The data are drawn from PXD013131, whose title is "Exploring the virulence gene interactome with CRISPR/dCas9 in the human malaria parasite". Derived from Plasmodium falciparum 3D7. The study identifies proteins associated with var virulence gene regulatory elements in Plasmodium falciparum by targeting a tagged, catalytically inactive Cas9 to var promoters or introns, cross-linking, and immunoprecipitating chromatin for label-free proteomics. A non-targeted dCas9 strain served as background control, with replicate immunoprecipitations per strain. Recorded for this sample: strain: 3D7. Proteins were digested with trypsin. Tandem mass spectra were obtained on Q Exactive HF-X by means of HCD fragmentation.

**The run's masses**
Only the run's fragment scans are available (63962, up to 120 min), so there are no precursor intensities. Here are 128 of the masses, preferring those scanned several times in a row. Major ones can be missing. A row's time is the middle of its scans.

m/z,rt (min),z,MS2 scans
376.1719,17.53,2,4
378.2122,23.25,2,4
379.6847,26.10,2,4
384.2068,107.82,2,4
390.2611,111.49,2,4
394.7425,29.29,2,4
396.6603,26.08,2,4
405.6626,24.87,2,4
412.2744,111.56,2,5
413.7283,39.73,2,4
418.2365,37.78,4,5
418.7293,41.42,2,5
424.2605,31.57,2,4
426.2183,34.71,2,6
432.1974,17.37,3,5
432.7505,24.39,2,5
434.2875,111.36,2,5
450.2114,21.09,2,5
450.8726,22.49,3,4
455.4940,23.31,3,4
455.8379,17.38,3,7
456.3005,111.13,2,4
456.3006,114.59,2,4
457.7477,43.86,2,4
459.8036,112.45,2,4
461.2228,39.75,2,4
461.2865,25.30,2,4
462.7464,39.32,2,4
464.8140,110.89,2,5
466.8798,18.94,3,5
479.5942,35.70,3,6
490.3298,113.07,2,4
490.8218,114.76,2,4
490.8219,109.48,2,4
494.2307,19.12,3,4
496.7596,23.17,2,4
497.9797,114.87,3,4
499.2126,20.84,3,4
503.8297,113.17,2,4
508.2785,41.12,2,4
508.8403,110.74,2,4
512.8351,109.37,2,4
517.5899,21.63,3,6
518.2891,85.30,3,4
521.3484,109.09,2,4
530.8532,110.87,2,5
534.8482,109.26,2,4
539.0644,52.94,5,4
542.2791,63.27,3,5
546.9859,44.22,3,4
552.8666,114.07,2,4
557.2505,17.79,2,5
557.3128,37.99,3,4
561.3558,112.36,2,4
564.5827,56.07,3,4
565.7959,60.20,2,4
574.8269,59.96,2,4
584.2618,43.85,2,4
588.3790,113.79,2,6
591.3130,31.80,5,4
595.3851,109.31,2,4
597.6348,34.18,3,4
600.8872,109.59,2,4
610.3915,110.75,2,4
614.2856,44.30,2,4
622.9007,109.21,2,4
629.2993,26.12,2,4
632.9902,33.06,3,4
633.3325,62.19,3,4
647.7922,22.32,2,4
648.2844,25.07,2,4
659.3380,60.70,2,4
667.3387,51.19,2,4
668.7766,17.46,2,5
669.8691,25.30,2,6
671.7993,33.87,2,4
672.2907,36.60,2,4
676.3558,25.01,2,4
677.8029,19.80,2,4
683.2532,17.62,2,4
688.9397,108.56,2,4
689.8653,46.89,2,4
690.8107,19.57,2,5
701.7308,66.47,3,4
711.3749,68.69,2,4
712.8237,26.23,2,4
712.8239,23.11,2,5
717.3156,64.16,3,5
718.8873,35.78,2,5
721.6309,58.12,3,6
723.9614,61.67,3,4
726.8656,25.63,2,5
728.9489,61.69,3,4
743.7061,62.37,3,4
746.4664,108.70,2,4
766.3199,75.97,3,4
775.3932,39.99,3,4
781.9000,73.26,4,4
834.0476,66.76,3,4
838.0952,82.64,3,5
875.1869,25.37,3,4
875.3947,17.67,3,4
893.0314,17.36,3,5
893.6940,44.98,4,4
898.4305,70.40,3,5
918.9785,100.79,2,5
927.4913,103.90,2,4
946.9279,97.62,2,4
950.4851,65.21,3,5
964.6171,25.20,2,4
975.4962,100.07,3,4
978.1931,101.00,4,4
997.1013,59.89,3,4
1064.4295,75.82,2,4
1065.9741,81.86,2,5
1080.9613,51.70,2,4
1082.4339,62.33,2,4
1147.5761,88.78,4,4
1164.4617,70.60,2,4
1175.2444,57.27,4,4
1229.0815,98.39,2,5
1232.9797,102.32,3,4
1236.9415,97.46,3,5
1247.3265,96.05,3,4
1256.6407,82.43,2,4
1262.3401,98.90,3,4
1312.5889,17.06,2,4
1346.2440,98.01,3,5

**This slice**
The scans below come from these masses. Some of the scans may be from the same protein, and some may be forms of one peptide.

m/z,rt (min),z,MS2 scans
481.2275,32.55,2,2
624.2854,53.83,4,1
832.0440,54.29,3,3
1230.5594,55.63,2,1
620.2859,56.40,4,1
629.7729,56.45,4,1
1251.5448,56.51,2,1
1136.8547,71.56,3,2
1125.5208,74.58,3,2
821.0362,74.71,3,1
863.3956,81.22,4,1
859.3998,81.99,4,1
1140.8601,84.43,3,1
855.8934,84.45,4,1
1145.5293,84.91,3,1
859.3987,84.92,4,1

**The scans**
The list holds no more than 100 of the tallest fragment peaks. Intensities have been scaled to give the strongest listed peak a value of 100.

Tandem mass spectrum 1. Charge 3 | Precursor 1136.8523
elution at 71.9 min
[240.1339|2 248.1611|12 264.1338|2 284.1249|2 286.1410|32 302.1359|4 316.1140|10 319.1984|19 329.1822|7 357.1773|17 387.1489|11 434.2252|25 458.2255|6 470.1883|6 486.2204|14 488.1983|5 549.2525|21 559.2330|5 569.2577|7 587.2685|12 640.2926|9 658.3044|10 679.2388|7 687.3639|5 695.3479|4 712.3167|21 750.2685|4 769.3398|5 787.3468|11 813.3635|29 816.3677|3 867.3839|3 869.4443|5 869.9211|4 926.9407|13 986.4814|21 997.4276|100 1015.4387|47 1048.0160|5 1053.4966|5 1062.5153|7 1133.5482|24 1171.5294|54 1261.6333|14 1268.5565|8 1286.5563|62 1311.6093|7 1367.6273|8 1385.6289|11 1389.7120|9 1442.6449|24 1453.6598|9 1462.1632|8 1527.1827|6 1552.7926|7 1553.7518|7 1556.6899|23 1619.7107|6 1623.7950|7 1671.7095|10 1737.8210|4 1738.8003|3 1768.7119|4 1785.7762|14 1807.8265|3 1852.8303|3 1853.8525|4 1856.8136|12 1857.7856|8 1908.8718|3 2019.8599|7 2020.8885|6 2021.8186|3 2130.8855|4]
Top candidate: AVDAETAEKAFKQYANDNGVDGVW[Oxidation]TYDDATK
Reliability: very likely, 90%
Lower-ranked matches: n/a
Protein: Immunoglobulin G-binding protein G (spg, P06654, Streptococcus sp.), a common contaminant
Peak labels:
m/z 248.1611: y2
m/z 284.1249: internal AET-H2O
m/z 286.1410: b3
m/z 302.1359: internal AET
m/z 316.1140: internal DAE
m/z 319.1984: y3
m/z 329.1822: a4
m/z 357.1773: b4
m/z 434.2252: y4
m/z 458.2255: b9 2+
m/z 486.2204: b5
m/z 549.2525: y5
m/z 569.2577: b6-H2O
m/z 587.2685: b6
m/z 640.2926: b7-H2O
m/z 658.3044: b7
m/z 712.3167: y6
m/z 769.3398: b8-H2O
m/z 787.3468: b8
m/z 813.3635: y7
m/z 926.9407: b17 2+
m/z 986.4814: b10
m/z 997.4276: y8-H2O
m/z 1015.4387: y8
m/z 1053.4966: b20-NH3 2+
m/z 1133.5482: b11
m/z 1171.5294: y10
m/z 1261.6333: b12
m/z 1268.5565: y11-H2O
m/z 1286.5563: y11
m/z 1311.6093: y23 2+
m/z 1385.6289: y12
m/z 1389.7120: b13
m/z 1442.6449: y13
m/z 1453.6598: y26-NH3 2+
m/z 1462.1632: y26 2+
m/z 1556.6899: y14
m/z 1623.7950: b15
m/z 1671.7095: y15
m/z 2019.8599: y18
m/z 2130.8855: y19-NH3

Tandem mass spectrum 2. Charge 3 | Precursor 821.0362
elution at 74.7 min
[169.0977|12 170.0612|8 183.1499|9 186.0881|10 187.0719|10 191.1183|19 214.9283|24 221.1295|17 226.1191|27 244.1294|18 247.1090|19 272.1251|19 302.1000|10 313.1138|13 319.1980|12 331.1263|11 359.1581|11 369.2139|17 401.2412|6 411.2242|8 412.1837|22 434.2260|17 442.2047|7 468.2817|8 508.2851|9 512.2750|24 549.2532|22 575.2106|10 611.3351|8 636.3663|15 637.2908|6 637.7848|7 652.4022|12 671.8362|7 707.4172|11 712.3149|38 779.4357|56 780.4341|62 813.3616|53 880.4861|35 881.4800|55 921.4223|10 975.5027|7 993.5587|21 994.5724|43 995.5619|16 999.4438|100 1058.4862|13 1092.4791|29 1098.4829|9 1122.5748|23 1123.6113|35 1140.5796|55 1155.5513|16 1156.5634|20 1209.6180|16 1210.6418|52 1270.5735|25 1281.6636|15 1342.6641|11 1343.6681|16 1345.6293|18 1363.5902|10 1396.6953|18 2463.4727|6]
Top candidate: AFKQ[Ammonia-loss]YANDNGVDGVWTYDDATK
Reliability: long shot, 35%
Lower-ranked matches: AFKQYAN[Ammonia-loss]DNGVDGVWTYDDATK (long shot, 30%); AFKQYANDN[Ammonia-loss]GVDGVWTYDDATK (long shot, 5%)
Same sequence; the site is what is uncertain.
Protein: Immunoglobulin G-binding protein G (spg, P06654, Streptococcus sp.), a common contaminant, if the peptide is right
Peak labels, assuming the first:
m/z 191.1183: a2
m/z 272.1251: internal GVD
m/z 302.1000: internal DDA
m/z 319.1980: y3
m/z 434.2260: y4
m/z 549.2532: y5
m/z 712.3149: y6
m/z 813.3616: y7
m/z 921.4223: b8
m/z 999.4438: y8
m/z 1092.4791: b10
m/z 1098.4829: b20-H2O 2+
m/z 1155.5513: y10
m/z 1156.5634: y10 isotope
m/z 1270.5735: y11
m/z 1363.5902: b13

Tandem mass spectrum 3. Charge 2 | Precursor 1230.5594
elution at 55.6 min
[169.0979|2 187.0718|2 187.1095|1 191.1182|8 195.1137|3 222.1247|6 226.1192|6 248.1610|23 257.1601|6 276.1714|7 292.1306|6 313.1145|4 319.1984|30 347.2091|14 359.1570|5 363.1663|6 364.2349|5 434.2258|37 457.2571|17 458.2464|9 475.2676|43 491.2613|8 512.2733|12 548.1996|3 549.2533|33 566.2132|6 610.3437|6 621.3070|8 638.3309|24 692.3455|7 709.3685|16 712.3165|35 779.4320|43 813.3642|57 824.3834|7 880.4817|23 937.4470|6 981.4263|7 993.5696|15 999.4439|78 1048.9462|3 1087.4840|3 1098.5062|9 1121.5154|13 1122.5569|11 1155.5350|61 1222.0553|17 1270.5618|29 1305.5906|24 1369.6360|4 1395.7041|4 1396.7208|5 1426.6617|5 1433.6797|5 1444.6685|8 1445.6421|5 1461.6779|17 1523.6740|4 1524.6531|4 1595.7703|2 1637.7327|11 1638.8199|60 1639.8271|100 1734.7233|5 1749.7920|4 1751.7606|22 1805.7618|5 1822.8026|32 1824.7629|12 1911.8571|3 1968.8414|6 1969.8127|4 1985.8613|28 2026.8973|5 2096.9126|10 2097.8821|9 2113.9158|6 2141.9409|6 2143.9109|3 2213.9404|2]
Against scan 1, this peptide measures about 948.43 Da lighter. Shared peaks include scan 1's y2, y3, y4, y5, y6 and y7.
Top candidate: AFKQYAND[Dehydrated]NGVDGVWTYDDATK
Reliability: very likely, 90%
Lower-ranked matches: n/a
Protein: Immunoglobulin G-binding protein G (spg, P06654, Streptococcus sp.), a common contaminant
Peak labels:
m/z 187.0718: internal DA
m/z 191.1182: a2
m/z 248.1610: y2
m/z 257.1601: internal KQ
m/z 276.1714: internal FK
m/z 292.1306: internal QY
m/z 319.1984: y3
m/z 347.2091: b3
m/z 363.1663: internal QYA
m/z 434.2258: y4
m/z 457.2571: b4-H2O
m/z 475.2676: b4
m/z 491.2613: internal KQYA
m/z 549.2533: y5
m/z 621.3070: b5-NH3
m/z 638.3309: b5
m/z 692.3455: b6-NH3
m/z 709.3685: b6
m/z 712.3165: y6
m/z 813.3642: y7
m/z 824.3834: b15 2+
m/z 981.4263: y8-H2O
m/z 999.4439: y8
m/z 1048.9462: y19-NH3 2+
m/z 1098.5062: y9
m/z 1121.5154: y20 2+
m/z 1155.5350: y10
m/z 1222.0553: p-NH3 2+
m/z 1270.5618: y11
m/z 1305.5906: b12
m/z 1369.6360: y12
m/z 1426.6617: y13
m/z 1433.6797: a14
m/z 1461.6779: b14
m/z 1523.6740: y14-NH3
m/z 1734.7233: y16-NH3
m/z 1751.7606: y16
m/z 1805.7618: y17-NH3
m/z 1822.8026: y17
m/z 1911.8571: b17
m/z 1968.8414: y18-NH3
m/z 1985.8613: y18
m/z 2026.8973: b18
m/z 2113.9158: y19
m/z 2141.9409: b19

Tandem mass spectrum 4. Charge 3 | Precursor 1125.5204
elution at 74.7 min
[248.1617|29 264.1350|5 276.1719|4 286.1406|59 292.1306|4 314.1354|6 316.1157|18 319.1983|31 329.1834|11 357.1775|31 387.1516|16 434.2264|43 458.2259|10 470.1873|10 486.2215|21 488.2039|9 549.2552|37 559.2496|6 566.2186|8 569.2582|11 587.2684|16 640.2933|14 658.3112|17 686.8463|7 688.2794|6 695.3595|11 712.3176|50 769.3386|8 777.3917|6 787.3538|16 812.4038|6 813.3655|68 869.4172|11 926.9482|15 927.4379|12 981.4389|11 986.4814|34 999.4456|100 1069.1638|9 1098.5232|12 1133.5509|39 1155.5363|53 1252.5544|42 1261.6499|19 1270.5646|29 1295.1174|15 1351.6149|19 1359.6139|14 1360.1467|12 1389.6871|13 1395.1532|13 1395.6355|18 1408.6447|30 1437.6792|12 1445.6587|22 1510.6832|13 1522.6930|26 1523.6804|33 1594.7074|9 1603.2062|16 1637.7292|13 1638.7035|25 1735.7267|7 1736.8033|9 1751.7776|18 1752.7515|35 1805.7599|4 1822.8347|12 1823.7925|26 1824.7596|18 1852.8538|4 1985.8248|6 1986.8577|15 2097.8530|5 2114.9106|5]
Compared with scan 3, this peptide measures about 914.44 Da heavier. Shared peaks include that scan's y4, y5, y6, y7, y8, y9, y10 and y16. Shifted by that mass: that scan's b3 to 1261.6499 (b12 here).
Top candidate: AVDAETAEKAFKQYANDNGVD[Dehydrated]GVWTYDDATK
Reliability: very likely, 85%
Lower-ranked matches: n/a
Protein: Immunoglobulin G-binding protein G (spg, P06654, Streptococcus sp.), a common contaminant
Peak labels:
m/z 248.1617: y2
m/z 264.1350: internal QY-CO
m/z 276.1719: internal FK
m/z 286.1406: b3
m/z 292.1306: internal QY
m/z 316.1157: internal DAE
m/z 319.1983: y3
m/z 329.1834: a4
m/z 357.1775: b4
m/z 434.2264: y4
m/z 458.2259: b9 2+
m/z 486.2215: b5
m/z 549.2552: y5
m/z 569.2582: b6-H2O
m/z 587.2684: b6
m/z 640.2933: b7-H2O
m/z 658.3112: b7
m/z 686.8463: b13-NH3 2+
m/z 695.3595: b13 2+
m/z 712.3176: y6
m/z 769.3386: b8-H2O
m/z 787.3538: b8
m/z 812.4038: b15 2+
m/z 813.3655: y7
m/z 869.4172: b16 2+
m/z 926.9482: b17 2+
m/z 981.4389: y8-H2O
m/z 986.4814: b10
m/z 999.4456: y8
m/z 1098.5232: y9
m/z 1133.5509: b11
m/z 1155.5363: y10
m/z 1252.5544: y11
m/z 1261.6499: b12
m/z 1351.6149: y12
m/z 1408.6447: y13
m/z 1522.6930: y14
m/z 1637.7292: y15
m/z 1751.7776: y16
m/z 1805.7599: y17-NH3
m/z 1852.8538: b17

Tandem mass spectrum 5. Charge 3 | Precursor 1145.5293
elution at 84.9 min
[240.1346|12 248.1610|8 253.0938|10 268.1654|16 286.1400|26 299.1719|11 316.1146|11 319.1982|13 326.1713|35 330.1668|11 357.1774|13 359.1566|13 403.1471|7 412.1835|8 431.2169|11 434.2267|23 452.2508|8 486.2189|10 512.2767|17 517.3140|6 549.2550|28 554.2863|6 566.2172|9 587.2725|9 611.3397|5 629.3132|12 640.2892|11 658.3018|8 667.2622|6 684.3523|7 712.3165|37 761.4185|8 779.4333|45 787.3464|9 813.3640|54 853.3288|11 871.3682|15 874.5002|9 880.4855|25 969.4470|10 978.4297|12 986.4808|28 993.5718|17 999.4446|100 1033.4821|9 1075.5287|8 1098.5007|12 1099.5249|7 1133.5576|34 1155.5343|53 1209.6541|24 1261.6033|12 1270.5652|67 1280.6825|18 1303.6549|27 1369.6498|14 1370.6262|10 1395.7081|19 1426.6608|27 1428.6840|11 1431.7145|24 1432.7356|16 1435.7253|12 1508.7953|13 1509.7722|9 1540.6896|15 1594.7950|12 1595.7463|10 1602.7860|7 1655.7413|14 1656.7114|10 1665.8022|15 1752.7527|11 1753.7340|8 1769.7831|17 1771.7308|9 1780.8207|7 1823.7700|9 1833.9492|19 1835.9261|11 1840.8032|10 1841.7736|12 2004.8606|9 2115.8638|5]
Relative to scan 1, this peptide measures about 26.03 Da heavier. Recurring here: scan 1's b10, b11, y2, y3, y4, y5, y6 and y7.
Top candidate: AVDAETAEKAFK[Acetyl]QYANDNGVDGVWTYDDATK
Reliability: very likely, 90%
Lower-ranked matches: n/a
Protein: Immunoglobulin G-binding protein G (spg, P06654, Streptococcus sp.), a common contaminant
Peak labels:
m/z 248.1610: y2
m/z 286.1400: b3
m/z 299.1719: internal K[Acetyl]Q
m/z 316.1146: internal DAE
m/z 319.1982: y3
m/z 357.1774: b4
m/z 403.1471: internal DDAT
m/z 434.2267: y4
m/z 486.2189: b5
m/z 517.3140: internal KAFK[Acetyl]
m/z 549.2550: y5
m/z 587.2725: b6
m/z 640.2892: b7-H2O
m/z 658.3018: b7
m/z 712.3165: y6
m/z 787.3464: b8
m/z 813.3640: y7
m/z 969.4470: b10-NH3
m/z 986.4808: b10
m/z 999.4446: y8
m/z 1033.4821: b19 2+
m/z 1098.5007: y9
m/z 1133.5576: b11
m/z 1155.5343: y10
m/z 1270.5652: y11
m/z 1303.6549: b12
m/z 1369.6498: y12
m/z 1426.6608: y13
m/z 1431.7145: b13
m/z 1540.6896: y14
m/z 1594.7950: b14
m/z 1655.7413: y15
m/z 1665.8022: b15
m/z 1752.7527: y16-NH3
m/z 1769.7831: y16
m/z 1823.7700: y17-NH3
m/z 1840.8032: y17

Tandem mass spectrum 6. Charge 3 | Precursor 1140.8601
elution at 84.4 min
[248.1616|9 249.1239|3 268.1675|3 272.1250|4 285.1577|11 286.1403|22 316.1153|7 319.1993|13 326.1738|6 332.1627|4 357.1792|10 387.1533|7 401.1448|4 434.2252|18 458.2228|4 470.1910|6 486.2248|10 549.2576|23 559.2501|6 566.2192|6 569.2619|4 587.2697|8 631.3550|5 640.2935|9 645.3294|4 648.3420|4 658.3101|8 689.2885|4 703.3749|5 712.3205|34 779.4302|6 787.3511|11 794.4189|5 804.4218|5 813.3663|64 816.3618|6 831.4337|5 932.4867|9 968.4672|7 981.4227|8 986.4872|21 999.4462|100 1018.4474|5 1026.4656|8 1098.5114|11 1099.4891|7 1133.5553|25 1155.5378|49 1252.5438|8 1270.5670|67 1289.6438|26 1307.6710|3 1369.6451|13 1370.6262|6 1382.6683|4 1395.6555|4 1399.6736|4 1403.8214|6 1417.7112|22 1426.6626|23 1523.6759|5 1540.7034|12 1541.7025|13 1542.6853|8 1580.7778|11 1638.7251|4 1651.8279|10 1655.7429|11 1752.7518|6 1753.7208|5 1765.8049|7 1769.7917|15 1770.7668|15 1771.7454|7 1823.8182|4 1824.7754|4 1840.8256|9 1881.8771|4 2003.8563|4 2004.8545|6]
Against scan 1, the neutral mass is about 12.02 Da heavier. Shared peaks include that scan's b10, b11, y2, y3, y4, y5, y6 and y7.
Top candidate: AVDAETAEKAFK[Formyl]QYANDNGVDGVWTYDDATK
Reliability: very likely, 90%
Lower-ranked matches: n/a
Protein: Immunoglobulin G-binding protein G (spg, P06654, Streptococcus sp.), a common contaminant
Peak labels:
m/z 248.1616: y2
m/z 272.1250: internal GVD
m/z 285.1577: internal K[Formyl]Q
m/z 286.1403: b3
m/z 316.1153: internal DAE
m/z 319.1993: y3
m/z 357.1792: b4
m/z 401.1448: internal NDNG
m/z 434.2252: y4
m/z 458.2228: b9 2+
m/z 486.2248: b5
m/z 549.2576: y5
m/z 569.2619: b6-H2O
m/z 587.2697: b6
m/z 640.2935: b7-H2O
m/z 645.3294: b12 2+
m/z 658.3101: b7
m/z 712.3205: y6
m/z 787.3511: b8
m/z 813.3663: y7
m/z 968.4672: b10-H2O
m/z 981.4227: y8-H2O
m/z 986.4872: b10
m/z 999.4462: y8
m/z 1026.4656: b19 2+
m/z 1098.5114: y9
m/z 1133.5553: b11
m/z 1155.5378: y10
m/z 1252.5438: y11-H2O
m/z 1270.5670: y11
m/z 1289.6438: b12
m/z 1369.6451: y12
m/z 1399.6736: b13-H2O
m/z 1417.7112: b13
m/z 1426.6626: y13
m/z 1523.6759: y14-NH3
m/z 1540.7034: y14
m/z 1541.7025: y14 isotope
m/z 1542.6853: b28-H2O 2+
m/z 1580.7778: b14
m/z 1638.7251: y15-NH3
m/z 1651.8279: b15
m/z 1655.7429: y15
m/z 1752.7518: y16-NH3
m/z 1765.8049: b16
m/z 1769.7917: y16
m/z 1823.8182: y17-NH3
m/z 1840.8256: y17
m/z 2003.8563: y18
m/z 2004.8545: y18 isotope

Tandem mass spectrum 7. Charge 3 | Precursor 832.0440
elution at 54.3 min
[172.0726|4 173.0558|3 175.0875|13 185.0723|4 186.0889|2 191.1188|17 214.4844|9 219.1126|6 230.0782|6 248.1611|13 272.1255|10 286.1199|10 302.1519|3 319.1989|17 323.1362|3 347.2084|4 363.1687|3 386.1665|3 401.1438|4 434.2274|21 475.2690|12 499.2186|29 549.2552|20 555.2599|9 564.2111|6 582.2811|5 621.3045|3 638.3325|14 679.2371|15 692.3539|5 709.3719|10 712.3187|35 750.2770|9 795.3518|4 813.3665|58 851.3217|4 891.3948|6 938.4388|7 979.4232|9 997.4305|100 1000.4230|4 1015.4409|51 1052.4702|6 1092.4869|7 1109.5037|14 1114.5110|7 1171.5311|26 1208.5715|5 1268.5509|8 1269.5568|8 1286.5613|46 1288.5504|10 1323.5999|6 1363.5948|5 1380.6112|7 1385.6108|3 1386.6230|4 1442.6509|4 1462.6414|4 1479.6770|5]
Against scan 1, this peptide measures about 914.42 Da lighter. Recurring here: that scan's y4, y5, y6, y7, y8, y10, y11 and y13. Shifted by that mass: that scan's b12 to 347.2084 (b3 here), b15 to 709.3719 (b6 here).
Top candidate: AFKQYANDNGVDGVW[Oxidation]TYDDATK
Reliability: very likely, 90%
Lower-ranked matches: n/a
Protein: Immunoglobulin G-binding protein G (spg, P06654, Streptococcus sp.), a common contaminant
Peak labels:
m/z 172.0726: internal NG
m/z 173.0558: internal DG
m/z 186.0889: internal AN
m/z 191.1188: a2
m/z 219.1126: b2
m/z 230.0782: internal ND
m/z 248.1611: y2
m/z 272.1255: internal GVD
m/z 302.1519: internal VW[Oxidation]
m/z 319.1989: y3
m/z 347.2084: b3
m/z 363.1687: internal QYA
m/z 386.1665: internal DNGV
m/z 401.1438: internal NDNG
m/z 434.2274: y4
m/z 475.2690: b4
m/z 499.2186: y8-H2O 2+
m/z 549.2552: y5
m/z 555.2599: b10 2+
m/z 621.3045: b5-NH3
m/z 638.3325: b5
m/z 709.3719: b6
m/z 712.3187: y6
m/z 795.3518: y7-H2O
m/z 813.3665: y7
m/z 938.4388: b8
m/z 997.4305: y8-H2O
m/z 1015.4409: y8
m/z 1092.4869: b10-NH3
m/z 1109.5037: b10
m/z 1114.5110: y9
m/z 1171.5311: y10
m/z 1208.5715: b11
m/z 1268.5509: y11-H2O
m/z 1269.5568: y11-H2O isotope
m/z 1286.5613: y11
m/z 1323.5999: b12
m/z 1363.5948: b13-NH3
m/z 1380.6112: b13
m/z 1442.6509: y13
m/z 1479.6770: b14

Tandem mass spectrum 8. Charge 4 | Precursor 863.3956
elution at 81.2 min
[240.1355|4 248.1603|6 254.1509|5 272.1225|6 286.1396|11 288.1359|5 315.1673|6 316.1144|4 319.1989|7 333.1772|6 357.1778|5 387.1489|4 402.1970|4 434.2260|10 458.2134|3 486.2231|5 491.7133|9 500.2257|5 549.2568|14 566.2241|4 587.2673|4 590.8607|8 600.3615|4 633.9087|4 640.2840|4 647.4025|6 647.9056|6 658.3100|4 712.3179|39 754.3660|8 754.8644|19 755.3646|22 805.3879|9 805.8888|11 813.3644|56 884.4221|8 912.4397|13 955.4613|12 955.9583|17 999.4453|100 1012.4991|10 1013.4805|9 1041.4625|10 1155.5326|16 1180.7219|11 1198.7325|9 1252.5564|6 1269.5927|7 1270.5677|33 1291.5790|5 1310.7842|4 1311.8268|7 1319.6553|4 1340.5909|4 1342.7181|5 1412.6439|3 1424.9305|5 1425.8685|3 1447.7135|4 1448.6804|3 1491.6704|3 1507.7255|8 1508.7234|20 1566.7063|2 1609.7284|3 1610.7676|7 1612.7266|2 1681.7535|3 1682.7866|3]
Top candidate: AVDAETAEKAFK[Carboxymethyl]QYANDNGVDGVWTYDDATK
Reliability: long shot, 35%
Lower-ranked matches: AVDAETAEK[Carboxymethyl]AFKQYANDNGVDGVWTYDDATK (long shot, 35%)
Same sequence; the site is what is uncertain.
Protein: Immunoglobulin G-binding protein G (spg, P06654, Streptococcus sp.), a common contaminant, if the peptide is right
Peak labels, assuming the first:
m/z 248.1603: y2
m/z 272.1225: internal GVD
m/z 286.1396: b3
m/z 288.1359: internal WT
m/z 315.1673: internal K[Carboxymethyl]Q
m/z 316.1144: internal DAE
m/z 319.1989: y3
m/z 357.1778: b4
m/z 434.2260: y4
m/z 486.2231: b5
m/z 491.7133: y8-NH3 2+
m/z 500.2257: y8 2+
m/z 549.2568: y5
m/z 566.2241: internal WTYD
m/z 587.2673: b6
m/z 640.2840: b7-H2O
m/z 658.3100: b7
m/z 712.3179: y6
m/z 805.8888: b14 2+
m/z 813.3644: y7
m/z 955.9583: b17 2+
m/z 999.4453: y8
m/z 1041.4625: b19 2+
m/z 1155.5326: y10
m/z 1252.5564: y11-H2O
m/z 1270.5677: y11
m/z 1319.6553: b12
m/z 1447.7135: b13
m/z 1566.7063: b28 2+
m/z 1610.7676: b14
m/z 1681.7535: y30-NH3 2+

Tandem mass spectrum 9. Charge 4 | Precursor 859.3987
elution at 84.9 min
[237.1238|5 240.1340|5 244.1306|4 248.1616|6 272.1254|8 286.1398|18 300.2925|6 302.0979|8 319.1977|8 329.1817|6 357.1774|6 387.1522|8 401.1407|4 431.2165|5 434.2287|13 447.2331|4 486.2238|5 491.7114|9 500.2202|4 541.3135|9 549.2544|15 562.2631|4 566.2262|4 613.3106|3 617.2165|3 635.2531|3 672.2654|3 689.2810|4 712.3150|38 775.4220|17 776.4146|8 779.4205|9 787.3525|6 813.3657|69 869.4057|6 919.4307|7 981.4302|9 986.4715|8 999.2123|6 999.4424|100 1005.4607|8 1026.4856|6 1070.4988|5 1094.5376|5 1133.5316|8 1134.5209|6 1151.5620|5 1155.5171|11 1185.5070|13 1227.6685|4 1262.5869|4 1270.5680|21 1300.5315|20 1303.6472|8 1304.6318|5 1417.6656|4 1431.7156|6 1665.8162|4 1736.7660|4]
Same neutral mass as scan 5, at another charge and at about the same time. Shared peaks include that scan's y3, y4, y5, y6, y7, y8, y10 and y11.
Top candidate: AVDAETAEKAFK[Acetyl]QYANDNGVDGVWTYDDATK
Reliability: very likely, 85%
Lower-ranked matches: n/a
Protein: Immunoglobulin G-binding protein G (spg, P06654, Streptococcus sp.), a common contaminant
Peak labels:
m/z 248.1616: y2
m/z 272.1254: internal GVD
m/z 286.1398: b3
m/z 302.0979: internal DDA
m/z 319.1977: y3
m/z 329.1817: a4
m/z 357.1774: b4
m/z 401.1407: internal NDNG
m/z 434.2287: y4
m/z 486.2238: b5
m/z 491.7114: y8-NH3 2+
m/z 500.2202: y8 2+
m/z 549.2544: y5
m/z 566.2262: internal WTYD
m/z 712.3150: y6
m/z 787.3525: b8
m/z 813.3657: y7
m/z 981.4302: y8-H2O
m/z 986.4715: b10
m/z 999.4424: y8
m/z 1133.5316: b11
m/z 1155.5171: y10
m/z 1270.5680: y11
m/z 1303.6472: b12
m/z 1431.7156: b13
m/z 1665.8162: b15

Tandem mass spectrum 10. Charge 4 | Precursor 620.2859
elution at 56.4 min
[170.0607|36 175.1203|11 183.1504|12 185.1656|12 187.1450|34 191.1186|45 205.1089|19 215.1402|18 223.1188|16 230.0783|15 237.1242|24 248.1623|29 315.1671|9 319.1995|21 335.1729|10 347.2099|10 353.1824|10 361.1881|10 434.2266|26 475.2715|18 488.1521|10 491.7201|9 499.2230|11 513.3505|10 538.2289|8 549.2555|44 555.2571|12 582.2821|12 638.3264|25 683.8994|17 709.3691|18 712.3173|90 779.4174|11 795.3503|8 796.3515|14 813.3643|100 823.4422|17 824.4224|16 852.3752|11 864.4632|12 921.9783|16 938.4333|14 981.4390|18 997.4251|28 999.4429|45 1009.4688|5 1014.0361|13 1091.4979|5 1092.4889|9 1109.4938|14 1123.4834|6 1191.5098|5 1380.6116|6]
Compared with scan 7, the neutral mass is about 16.00 Da lighter. Recurring here: that scan's b10 2+, b13, y2, y3, y4, y5, y6 and y7. Shifted by that mass: scan 7's y8 to 999.4429.
Top candidate: AFKQYANDNGVDGVWTYDDATK
Reliability: near certain, 99%
Lower-ranked matches: n/a
Protein: Immunoglobulin G-binding protein G (spg, P06654, Streptococcus sp.), a common contaminant
Peak labels:
m/z 191.1186: a2
m/z 230.0783: internal ND
m/z 248.1623: y2
m/z 319.1995: y3
m/z 347.2099: b3
m/z 434.2266: y4
m/z 475.2715: b4
m/z 491.7201: y8-NH3 2+
m/z 549.2555: y5
m/z 555.2571: b10 2+
m/z 638.3264: b5
m/z 709.3691: b6
m/z 712.3173: y6
m/z 795.3503: y7-H2O
m/z 796.3515: y7-NH3
m/z 813.3643: y7
m/z 938.4333: b8
m/z 981.4390: y8-H2O
m/z 999.4429: y8
m/z 1091.4979: b10-H2O
m/z 1092.4889: b10-NH3
m/z 1109.4938: b10
m/z 1380.6116: b13

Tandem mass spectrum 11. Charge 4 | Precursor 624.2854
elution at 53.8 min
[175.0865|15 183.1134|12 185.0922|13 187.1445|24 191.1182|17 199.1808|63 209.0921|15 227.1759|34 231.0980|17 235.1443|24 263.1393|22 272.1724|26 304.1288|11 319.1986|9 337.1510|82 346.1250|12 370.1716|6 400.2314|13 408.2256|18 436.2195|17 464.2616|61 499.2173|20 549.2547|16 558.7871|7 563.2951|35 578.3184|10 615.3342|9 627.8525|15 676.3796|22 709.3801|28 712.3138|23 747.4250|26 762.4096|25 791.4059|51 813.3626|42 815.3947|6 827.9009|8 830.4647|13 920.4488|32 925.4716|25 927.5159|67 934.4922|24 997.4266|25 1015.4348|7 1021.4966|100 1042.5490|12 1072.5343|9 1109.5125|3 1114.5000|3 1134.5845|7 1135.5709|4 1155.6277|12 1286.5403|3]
Top candidate: AFKQYANDNGVDGVW[Oxidation]TYDDATK
Reliability: toss-up, 40%
Lower-ranked matches: n/a
Protein: Immunoglobulin G-binding protein G (spg, P06654, Streptococcus sp.), a common contaminant, if the peptide is right
Peak labels:
m/z 191.1182: a2
m/z 319.1986: y3
m/z 499.2173: y8-H2O 2+
m/z 549.2547: y5
m/z 709.3801: b6
m/z 712.3138: y6
m/z 813.3626: y7
m/z 997.4266: y8-H2O
m/z 1015.4348: y8
m/z 1109.5125: b10
m/z 1114.5000: y9
m/z 1286.5403: y11

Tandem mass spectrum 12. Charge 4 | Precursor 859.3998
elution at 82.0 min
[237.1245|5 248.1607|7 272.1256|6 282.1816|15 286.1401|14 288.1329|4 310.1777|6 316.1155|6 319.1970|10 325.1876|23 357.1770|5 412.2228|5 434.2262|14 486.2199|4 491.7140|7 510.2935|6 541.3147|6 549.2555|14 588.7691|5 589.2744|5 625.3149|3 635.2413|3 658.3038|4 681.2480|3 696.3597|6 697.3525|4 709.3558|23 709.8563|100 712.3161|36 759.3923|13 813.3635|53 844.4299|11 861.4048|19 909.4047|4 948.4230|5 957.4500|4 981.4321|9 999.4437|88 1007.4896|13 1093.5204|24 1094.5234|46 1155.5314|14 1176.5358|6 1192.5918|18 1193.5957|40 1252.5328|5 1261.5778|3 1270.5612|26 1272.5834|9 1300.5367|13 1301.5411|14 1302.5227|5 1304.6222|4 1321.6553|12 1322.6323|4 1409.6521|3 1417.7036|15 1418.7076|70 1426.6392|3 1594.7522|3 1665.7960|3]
The same neutral mass as scan 5, in a different charge state, but 3 min earlier. A modification may sit on another residue here, which would move the fragments between the two sites. Recurring here: scan 5's y4, y5, y6, y7, y8, y10, y11 and y13.
Top candidate: AVDAETAEK[Acetyl]AFKQYANDNGVDGVWTYDDATK
Reliability: very likely, 85%
Lower-ranked matches: n/a
Protein: Immunoglobulin G-binding protein G (spg, P06654, Streptococcus sp.), a common contaminant
Peak labels:
m/z 248.1607: y2
m/z 272.1256: internal GVD
m/z 286.1401: b3
m/z 316.1155: internal DAE
m/z 319.1970: y3
m/z 357.1770: b4
m/z 434.2262: y4
m/z 486.2199: b5
m/z 491.7140: y8-NH3 2+
m/z 549.2555: y5
m/z 658.3038: b7
m/z 712.3161: y6
m/z 813.3635: y7
m/z 957.4500: b9
m/z 981.4321: y8-H2O
m/z 999.4437: y8
m/z 1155.5314: y10
m/z 1270.5612: y11
m/z 1426.6392: y13

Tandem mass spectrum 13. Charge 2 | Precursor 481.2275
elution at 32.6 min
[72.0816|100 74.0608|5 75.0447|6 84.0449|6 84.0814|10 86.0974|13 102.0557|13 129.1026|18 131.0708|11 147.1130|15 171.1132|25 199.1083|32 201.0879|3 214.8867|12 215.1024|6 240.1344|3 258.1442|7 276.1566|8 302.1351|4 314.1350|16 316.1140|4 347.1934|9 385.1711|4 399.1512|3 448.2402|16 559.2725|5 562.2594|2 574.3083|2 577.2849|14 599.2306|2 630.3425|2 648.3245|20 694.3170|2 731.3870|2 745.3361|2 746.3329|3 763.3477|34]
Top candidate: [Formyl]-AVDAETAEK
Reliability: very likely, 85%
Lower-ranked matches: n/a
Protein: Immunoglobulin G-binding protein G (spg, P06654, Streptococcus sp.), a common contaminant
Peak labels:
m/z 72.0816: Imm-V
m/z 74.0608: Imm-T
m/z 84.0449: Imm-E-H2O
m/z 84.0814: Imm-K-NH3
m/z 102.0557: Imm-E
m/z 129.1026: y1-H2O
m/z 147.1130: y1
m/z 171.1132: a2
m/z 199.1083: b2
m/z 201.0879: internal AE
m/z 215.1024: internal VD
m/z 258.1442: y2-H2O
m/z 276.1566: y2
m/z 302.1351: internal AET
m/z 314.1350: b3
m/z 316.1140: internal DAE
m/z 347.1934: y3
m/z 385.1711: b4
m/z 448.2402: y4
m/z 559.2725: y5-H2O
m/z 577.2849: y5
m/z 648.3245: y6
m/z 745.3361: y7-H2O
m/z 763.3477: y7

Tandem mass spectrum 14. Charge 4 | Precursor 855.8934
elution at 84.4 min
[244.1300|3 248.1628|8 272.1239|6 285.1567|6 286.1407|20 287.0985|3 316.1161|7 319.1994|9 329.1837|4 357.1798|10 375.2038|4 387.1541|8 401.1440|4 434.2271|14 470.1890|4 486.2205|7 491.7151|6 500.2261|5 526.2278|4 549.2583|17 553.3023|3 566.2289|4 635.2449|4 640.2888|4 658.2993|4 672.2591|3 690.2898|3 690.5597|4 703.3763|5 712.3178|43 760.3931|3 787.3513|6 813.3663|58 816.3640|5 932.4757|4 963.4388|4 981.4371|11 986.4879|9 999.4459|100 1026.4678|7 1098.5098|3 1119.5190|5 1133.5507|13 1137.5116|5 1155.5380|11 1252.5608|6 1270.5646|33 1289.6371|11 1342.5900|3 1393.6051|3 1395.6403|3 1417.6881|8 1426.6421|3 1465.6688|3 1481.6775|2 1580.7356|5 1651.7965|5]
Same neutral mass as scan 6, at another charge and at about the same time. Recurring here: that scan's y5, y6, y7, y8, y9, y10, y11 and y13.
Top candidate: AVDAETAEKAFK[Formyl]QYANDNGVDGVWTYDDATK
Reliability: very likely, 90%
Lower-ranked matches: n/a
Protein: Immunoglobulin G-binding protein G (spg, P06654, Streptococcus sp.), a common contaminant
Peak labels:
m/z 248.1628: y2
m/z 272.1239: internal GVD
m/z 285.1567: internal K[Formyl]Q
m/z 286.1407: b3
m/z 287.0985: internal DNG
m/z 316.1161: internal DAE
m/z 319.1994: y3
m/z 329.1837: a4
m/z 357.1798: b4
m/z 375.2038: internal AFK[Formyl]
m/z 401.1440: internal NDNG
m/z 434.2271: y4
m/z 486.2205: b5
m/z 491.7151: y8-NH3 2+
m/z 500.2261: y8 2+
m/z 549.2583: y5
m/z 566.2289: internal WTYD
m/z 640.2888: b7-H2O
m/z 658.2993: b7
m/z 712.3178: y6
m/z 787.3513: b8
m/z 813.3663: y7
m/z 981.4371: y8-H2O
m/z 986.4879: b10
m/z 999.4459: y8
m/z 1026.4678: b19 2+
m/z 1098.5098: y9
m/z 1133.5507: b11
m/z 1137.5116: y10-H2O
m/z 1155.5380: y10
m/z 1252.5608: y11-H2O
m/z 1270.5646: y11
m/z 1289.6371: b12
m/z 1417.6881: b13
m/z 1426.6421: y13
m/z 1651.7965: b15

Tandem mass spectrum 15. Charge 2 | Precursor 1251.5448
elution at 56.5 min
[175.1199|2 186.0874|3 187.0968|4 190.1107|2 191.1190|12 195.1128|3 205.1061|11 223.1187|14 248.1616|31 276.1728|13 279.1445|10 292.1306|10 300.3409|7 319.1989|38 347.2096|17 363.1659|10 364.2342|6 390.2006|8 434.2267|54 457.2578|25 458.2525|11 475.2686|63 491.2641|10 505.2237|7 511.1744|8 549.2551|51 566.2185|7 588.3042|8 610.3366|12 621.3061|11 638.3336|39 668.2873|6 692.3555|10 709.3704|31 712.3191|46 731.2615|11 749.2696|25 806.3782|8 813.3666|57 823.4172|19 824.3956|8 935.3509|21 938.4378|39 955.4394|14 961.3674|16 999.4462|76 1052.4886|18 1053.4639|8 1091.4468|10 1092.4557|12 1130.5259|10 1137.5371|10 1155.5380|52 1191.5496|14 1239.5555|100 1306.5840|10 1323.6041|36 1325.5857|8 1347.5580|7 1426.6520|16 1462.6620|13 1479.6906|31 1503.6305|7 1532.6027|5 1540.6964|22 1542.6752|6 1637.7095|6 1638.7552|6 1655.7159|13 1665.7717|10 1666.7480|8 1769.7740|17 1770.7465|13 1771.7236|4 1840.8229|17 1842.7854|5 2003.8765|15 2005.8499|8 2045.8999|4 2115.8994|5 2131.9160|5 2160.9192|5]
Compared with scan 10, the neutral mass is about 23.96 Da heavier. The peaks in common include that scan's b6, y2, y3, y4, y5, y6, y7 and y8.
Top candidate: AFKQYANDNGVDGVWTYDDATK and an aluminium ion in place of three protons (+23.958 Da), position not fixed by the fragments
Reliability: very likely, 90%
Lower-ranked matches: n/a
Protein: Immunoglobulin G-binding protein G (spg, P06654, Streptococcus sp.), a common contaminant
Peak labels:
m/z 186.0874: internal AN
m/z 191.1190: a2
m/z 248.1616: y2
m/z 276.1728: internal FK
m/z 292.1306: internal QY
m/z 319.1989: y3
m/z 347.2096: b3
m/z 363.1659: internal QYA
m/z 434.2267: y4
m/z 457.2578: b4-H2O
m/z 475.2686: b4
m/z 491.2641: internal KQYA
m/z 549.2551: y5
m/z 610.3366: a5
m/z 621.3061: b5-NH3
m/z 638.3336: b5
m/z 709.3704: b6
m/z 712.3191: y6
m/z 813.3666: y7
m/z 823.4172: b7
m/z 999.4462: y8
m/z 1092.4557: b19 2+
m/z 1137.5371: y10-H2O
m/z 1155.5380: y10
m/z 1347.5580: b12
m/z 1426.6520: y13
m/z 1540.6964: y14

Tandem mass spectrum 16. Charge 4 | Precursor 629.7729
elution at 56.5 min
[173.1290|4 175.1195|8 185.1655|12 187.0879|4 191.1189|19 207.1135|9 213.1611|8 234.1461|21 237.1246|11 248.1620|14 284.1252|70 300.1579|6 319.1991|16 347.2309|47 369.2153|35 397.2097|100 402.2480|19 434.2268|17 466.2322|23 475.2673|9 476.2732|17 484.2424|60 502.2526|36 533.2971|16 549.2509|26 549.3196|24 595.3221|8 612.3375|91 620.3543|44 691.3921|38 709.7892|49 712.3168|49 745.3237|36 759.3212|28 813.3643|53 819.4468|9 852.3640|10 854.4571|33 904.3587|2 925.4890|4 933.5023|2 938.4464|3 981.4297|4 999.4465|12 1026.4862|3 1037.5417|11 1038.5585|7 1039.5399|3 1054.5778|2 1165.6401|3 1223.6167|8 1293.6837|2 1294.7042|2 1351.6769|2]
Compared with scan 10, the neutral mass is about 37.95 Da heavier. Shared peaks include scan 10's b8, y2, y3, y4, y5, y6, y7 and y8.
Top candidate: AFKQYANDNGVDGVWTYDDATK, carrying a calcium ion in place of two protons (+37.947 Da) at an undetermined site
Reliability: very likely, 90%
Lower-ranked matches: n/a
Protein: Immunoglobulin G-binding protein G (spg, P06654, Streptococcus sp.), a common contaminant
Peak labels:
m/z 191.1189: a2
m/z 248.1620: y2
m/z 319.1991: y3
m/z 434.2268: y4
m/z 475.2673: b4
m/z 549.2509: y5
m/z 709.7892: b13 2+
m/z 712.3168: y6
m/z 759.3212: b14 2+
m/z 813.3643: y7
m/z 852.3640: b15 2+
m/z 904.3587: y16 2+
m/z 938.4464: b8
m/z 981.4297: y8-H2O
m/z 999.4465: y8

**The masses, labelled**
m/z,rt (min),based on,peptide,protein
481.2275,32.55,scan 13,[Formyl]-AVDAETAEK,"spg of Streptococcus sp., a contaminant"
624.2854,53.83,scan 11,AFKQYANDNGVDGVW[Oxidation]TYDDATK (only a guess),"spg of Streptococcus sp., a contaminant, if the peptide is right"
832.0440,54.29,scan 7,AFKQYANDNGVDGVW[Oxidation]TYDDATK,"spg of Streptococcus sp., a contaminant"
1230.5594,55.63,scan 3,AFKQYAND[Dehydrated]NGVDGVWTYDDATK,"spg of Streptococcus sp., a contaminant"
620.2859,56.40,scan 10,AFKQYANDNGVDGVWTYDDATK,"spg of Streptococcus sp., a contaminant"
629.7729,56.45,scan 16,AFKQYANDNGVDGVWTYDDATK with a calcium ion in place of two protons (+37.947 Da) (unlocalised),"spg of Streptococcus sp., a contaminant"
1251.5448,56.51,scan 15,AFKQYANDNGVDGVWTYDDATK with an aluminium ion in place of three protons (+23.958 Da); the site is not settled,"spg of Streptococcus sp., a contaminant"
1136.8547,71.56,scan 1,AVDAETAEKAFKQYANDNGVDGVW[Oxidation]TYDDATK,"spg of Streptococcus sp., a contaminant"
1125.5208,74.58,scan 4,AVDAETAEKAFKQYANDNGVD[Dehydrated]GVWTYDDATK,"spg of Streptococcus sp., a contaminant"
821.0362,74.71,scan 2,AFKQ[Ammonia-loss]YANDNGVDGVWTYDDATK (only a guess),"spg of Streptococcus sp., a contaminant, if the peptide is right"
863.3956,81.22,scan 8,AVDAETAEKAFK[Carboxymethyl]QYANDNGVDGVWTYDDATK (only a guess),"spg of Streptococcus sp., a contaminant, if the peptide is right"
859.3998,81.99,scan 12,AVDAETAEK[Acetyl]AFKQYANDNGVDGVWTYDDATK,"spg of Streptococcus sp., a contaminant"
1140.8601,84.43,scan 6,AVDAETAEKAFK[Formyl]QYANDNGVDGVWTYDDATK,"spg of Streptococcus sp., a contaminant"
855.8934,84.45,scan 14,AVDAETAEKAFK[Formyl]QYANDNGVDGVWTYDDATK,"spg of Streptococcus sp., a contaminant"
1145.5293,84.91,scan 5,AVDAETAEKAFK[Acetyl]QYANDNGVDGVWTYDDATK,"spg of Streptococcus sp., a contaminant"
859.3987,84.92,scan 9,AVDAETAEKAFK[Acetyl]QYANDNGVDGVWTYDDATK,"spg of Streptococcus sp., a contaminant"

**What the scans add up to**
- Scans 1, 3, 4, 5, 6, 7, 9, 10, 12, 13, 14, 15 and 16: 3 peptides of Immunoglobulin G-binding protein G (spg, P06654, Streptococcus sp.), a common contaminant. These scans cover residues 316-346 of its 448 residues. Scans 2, 8 and 11 may belong here too.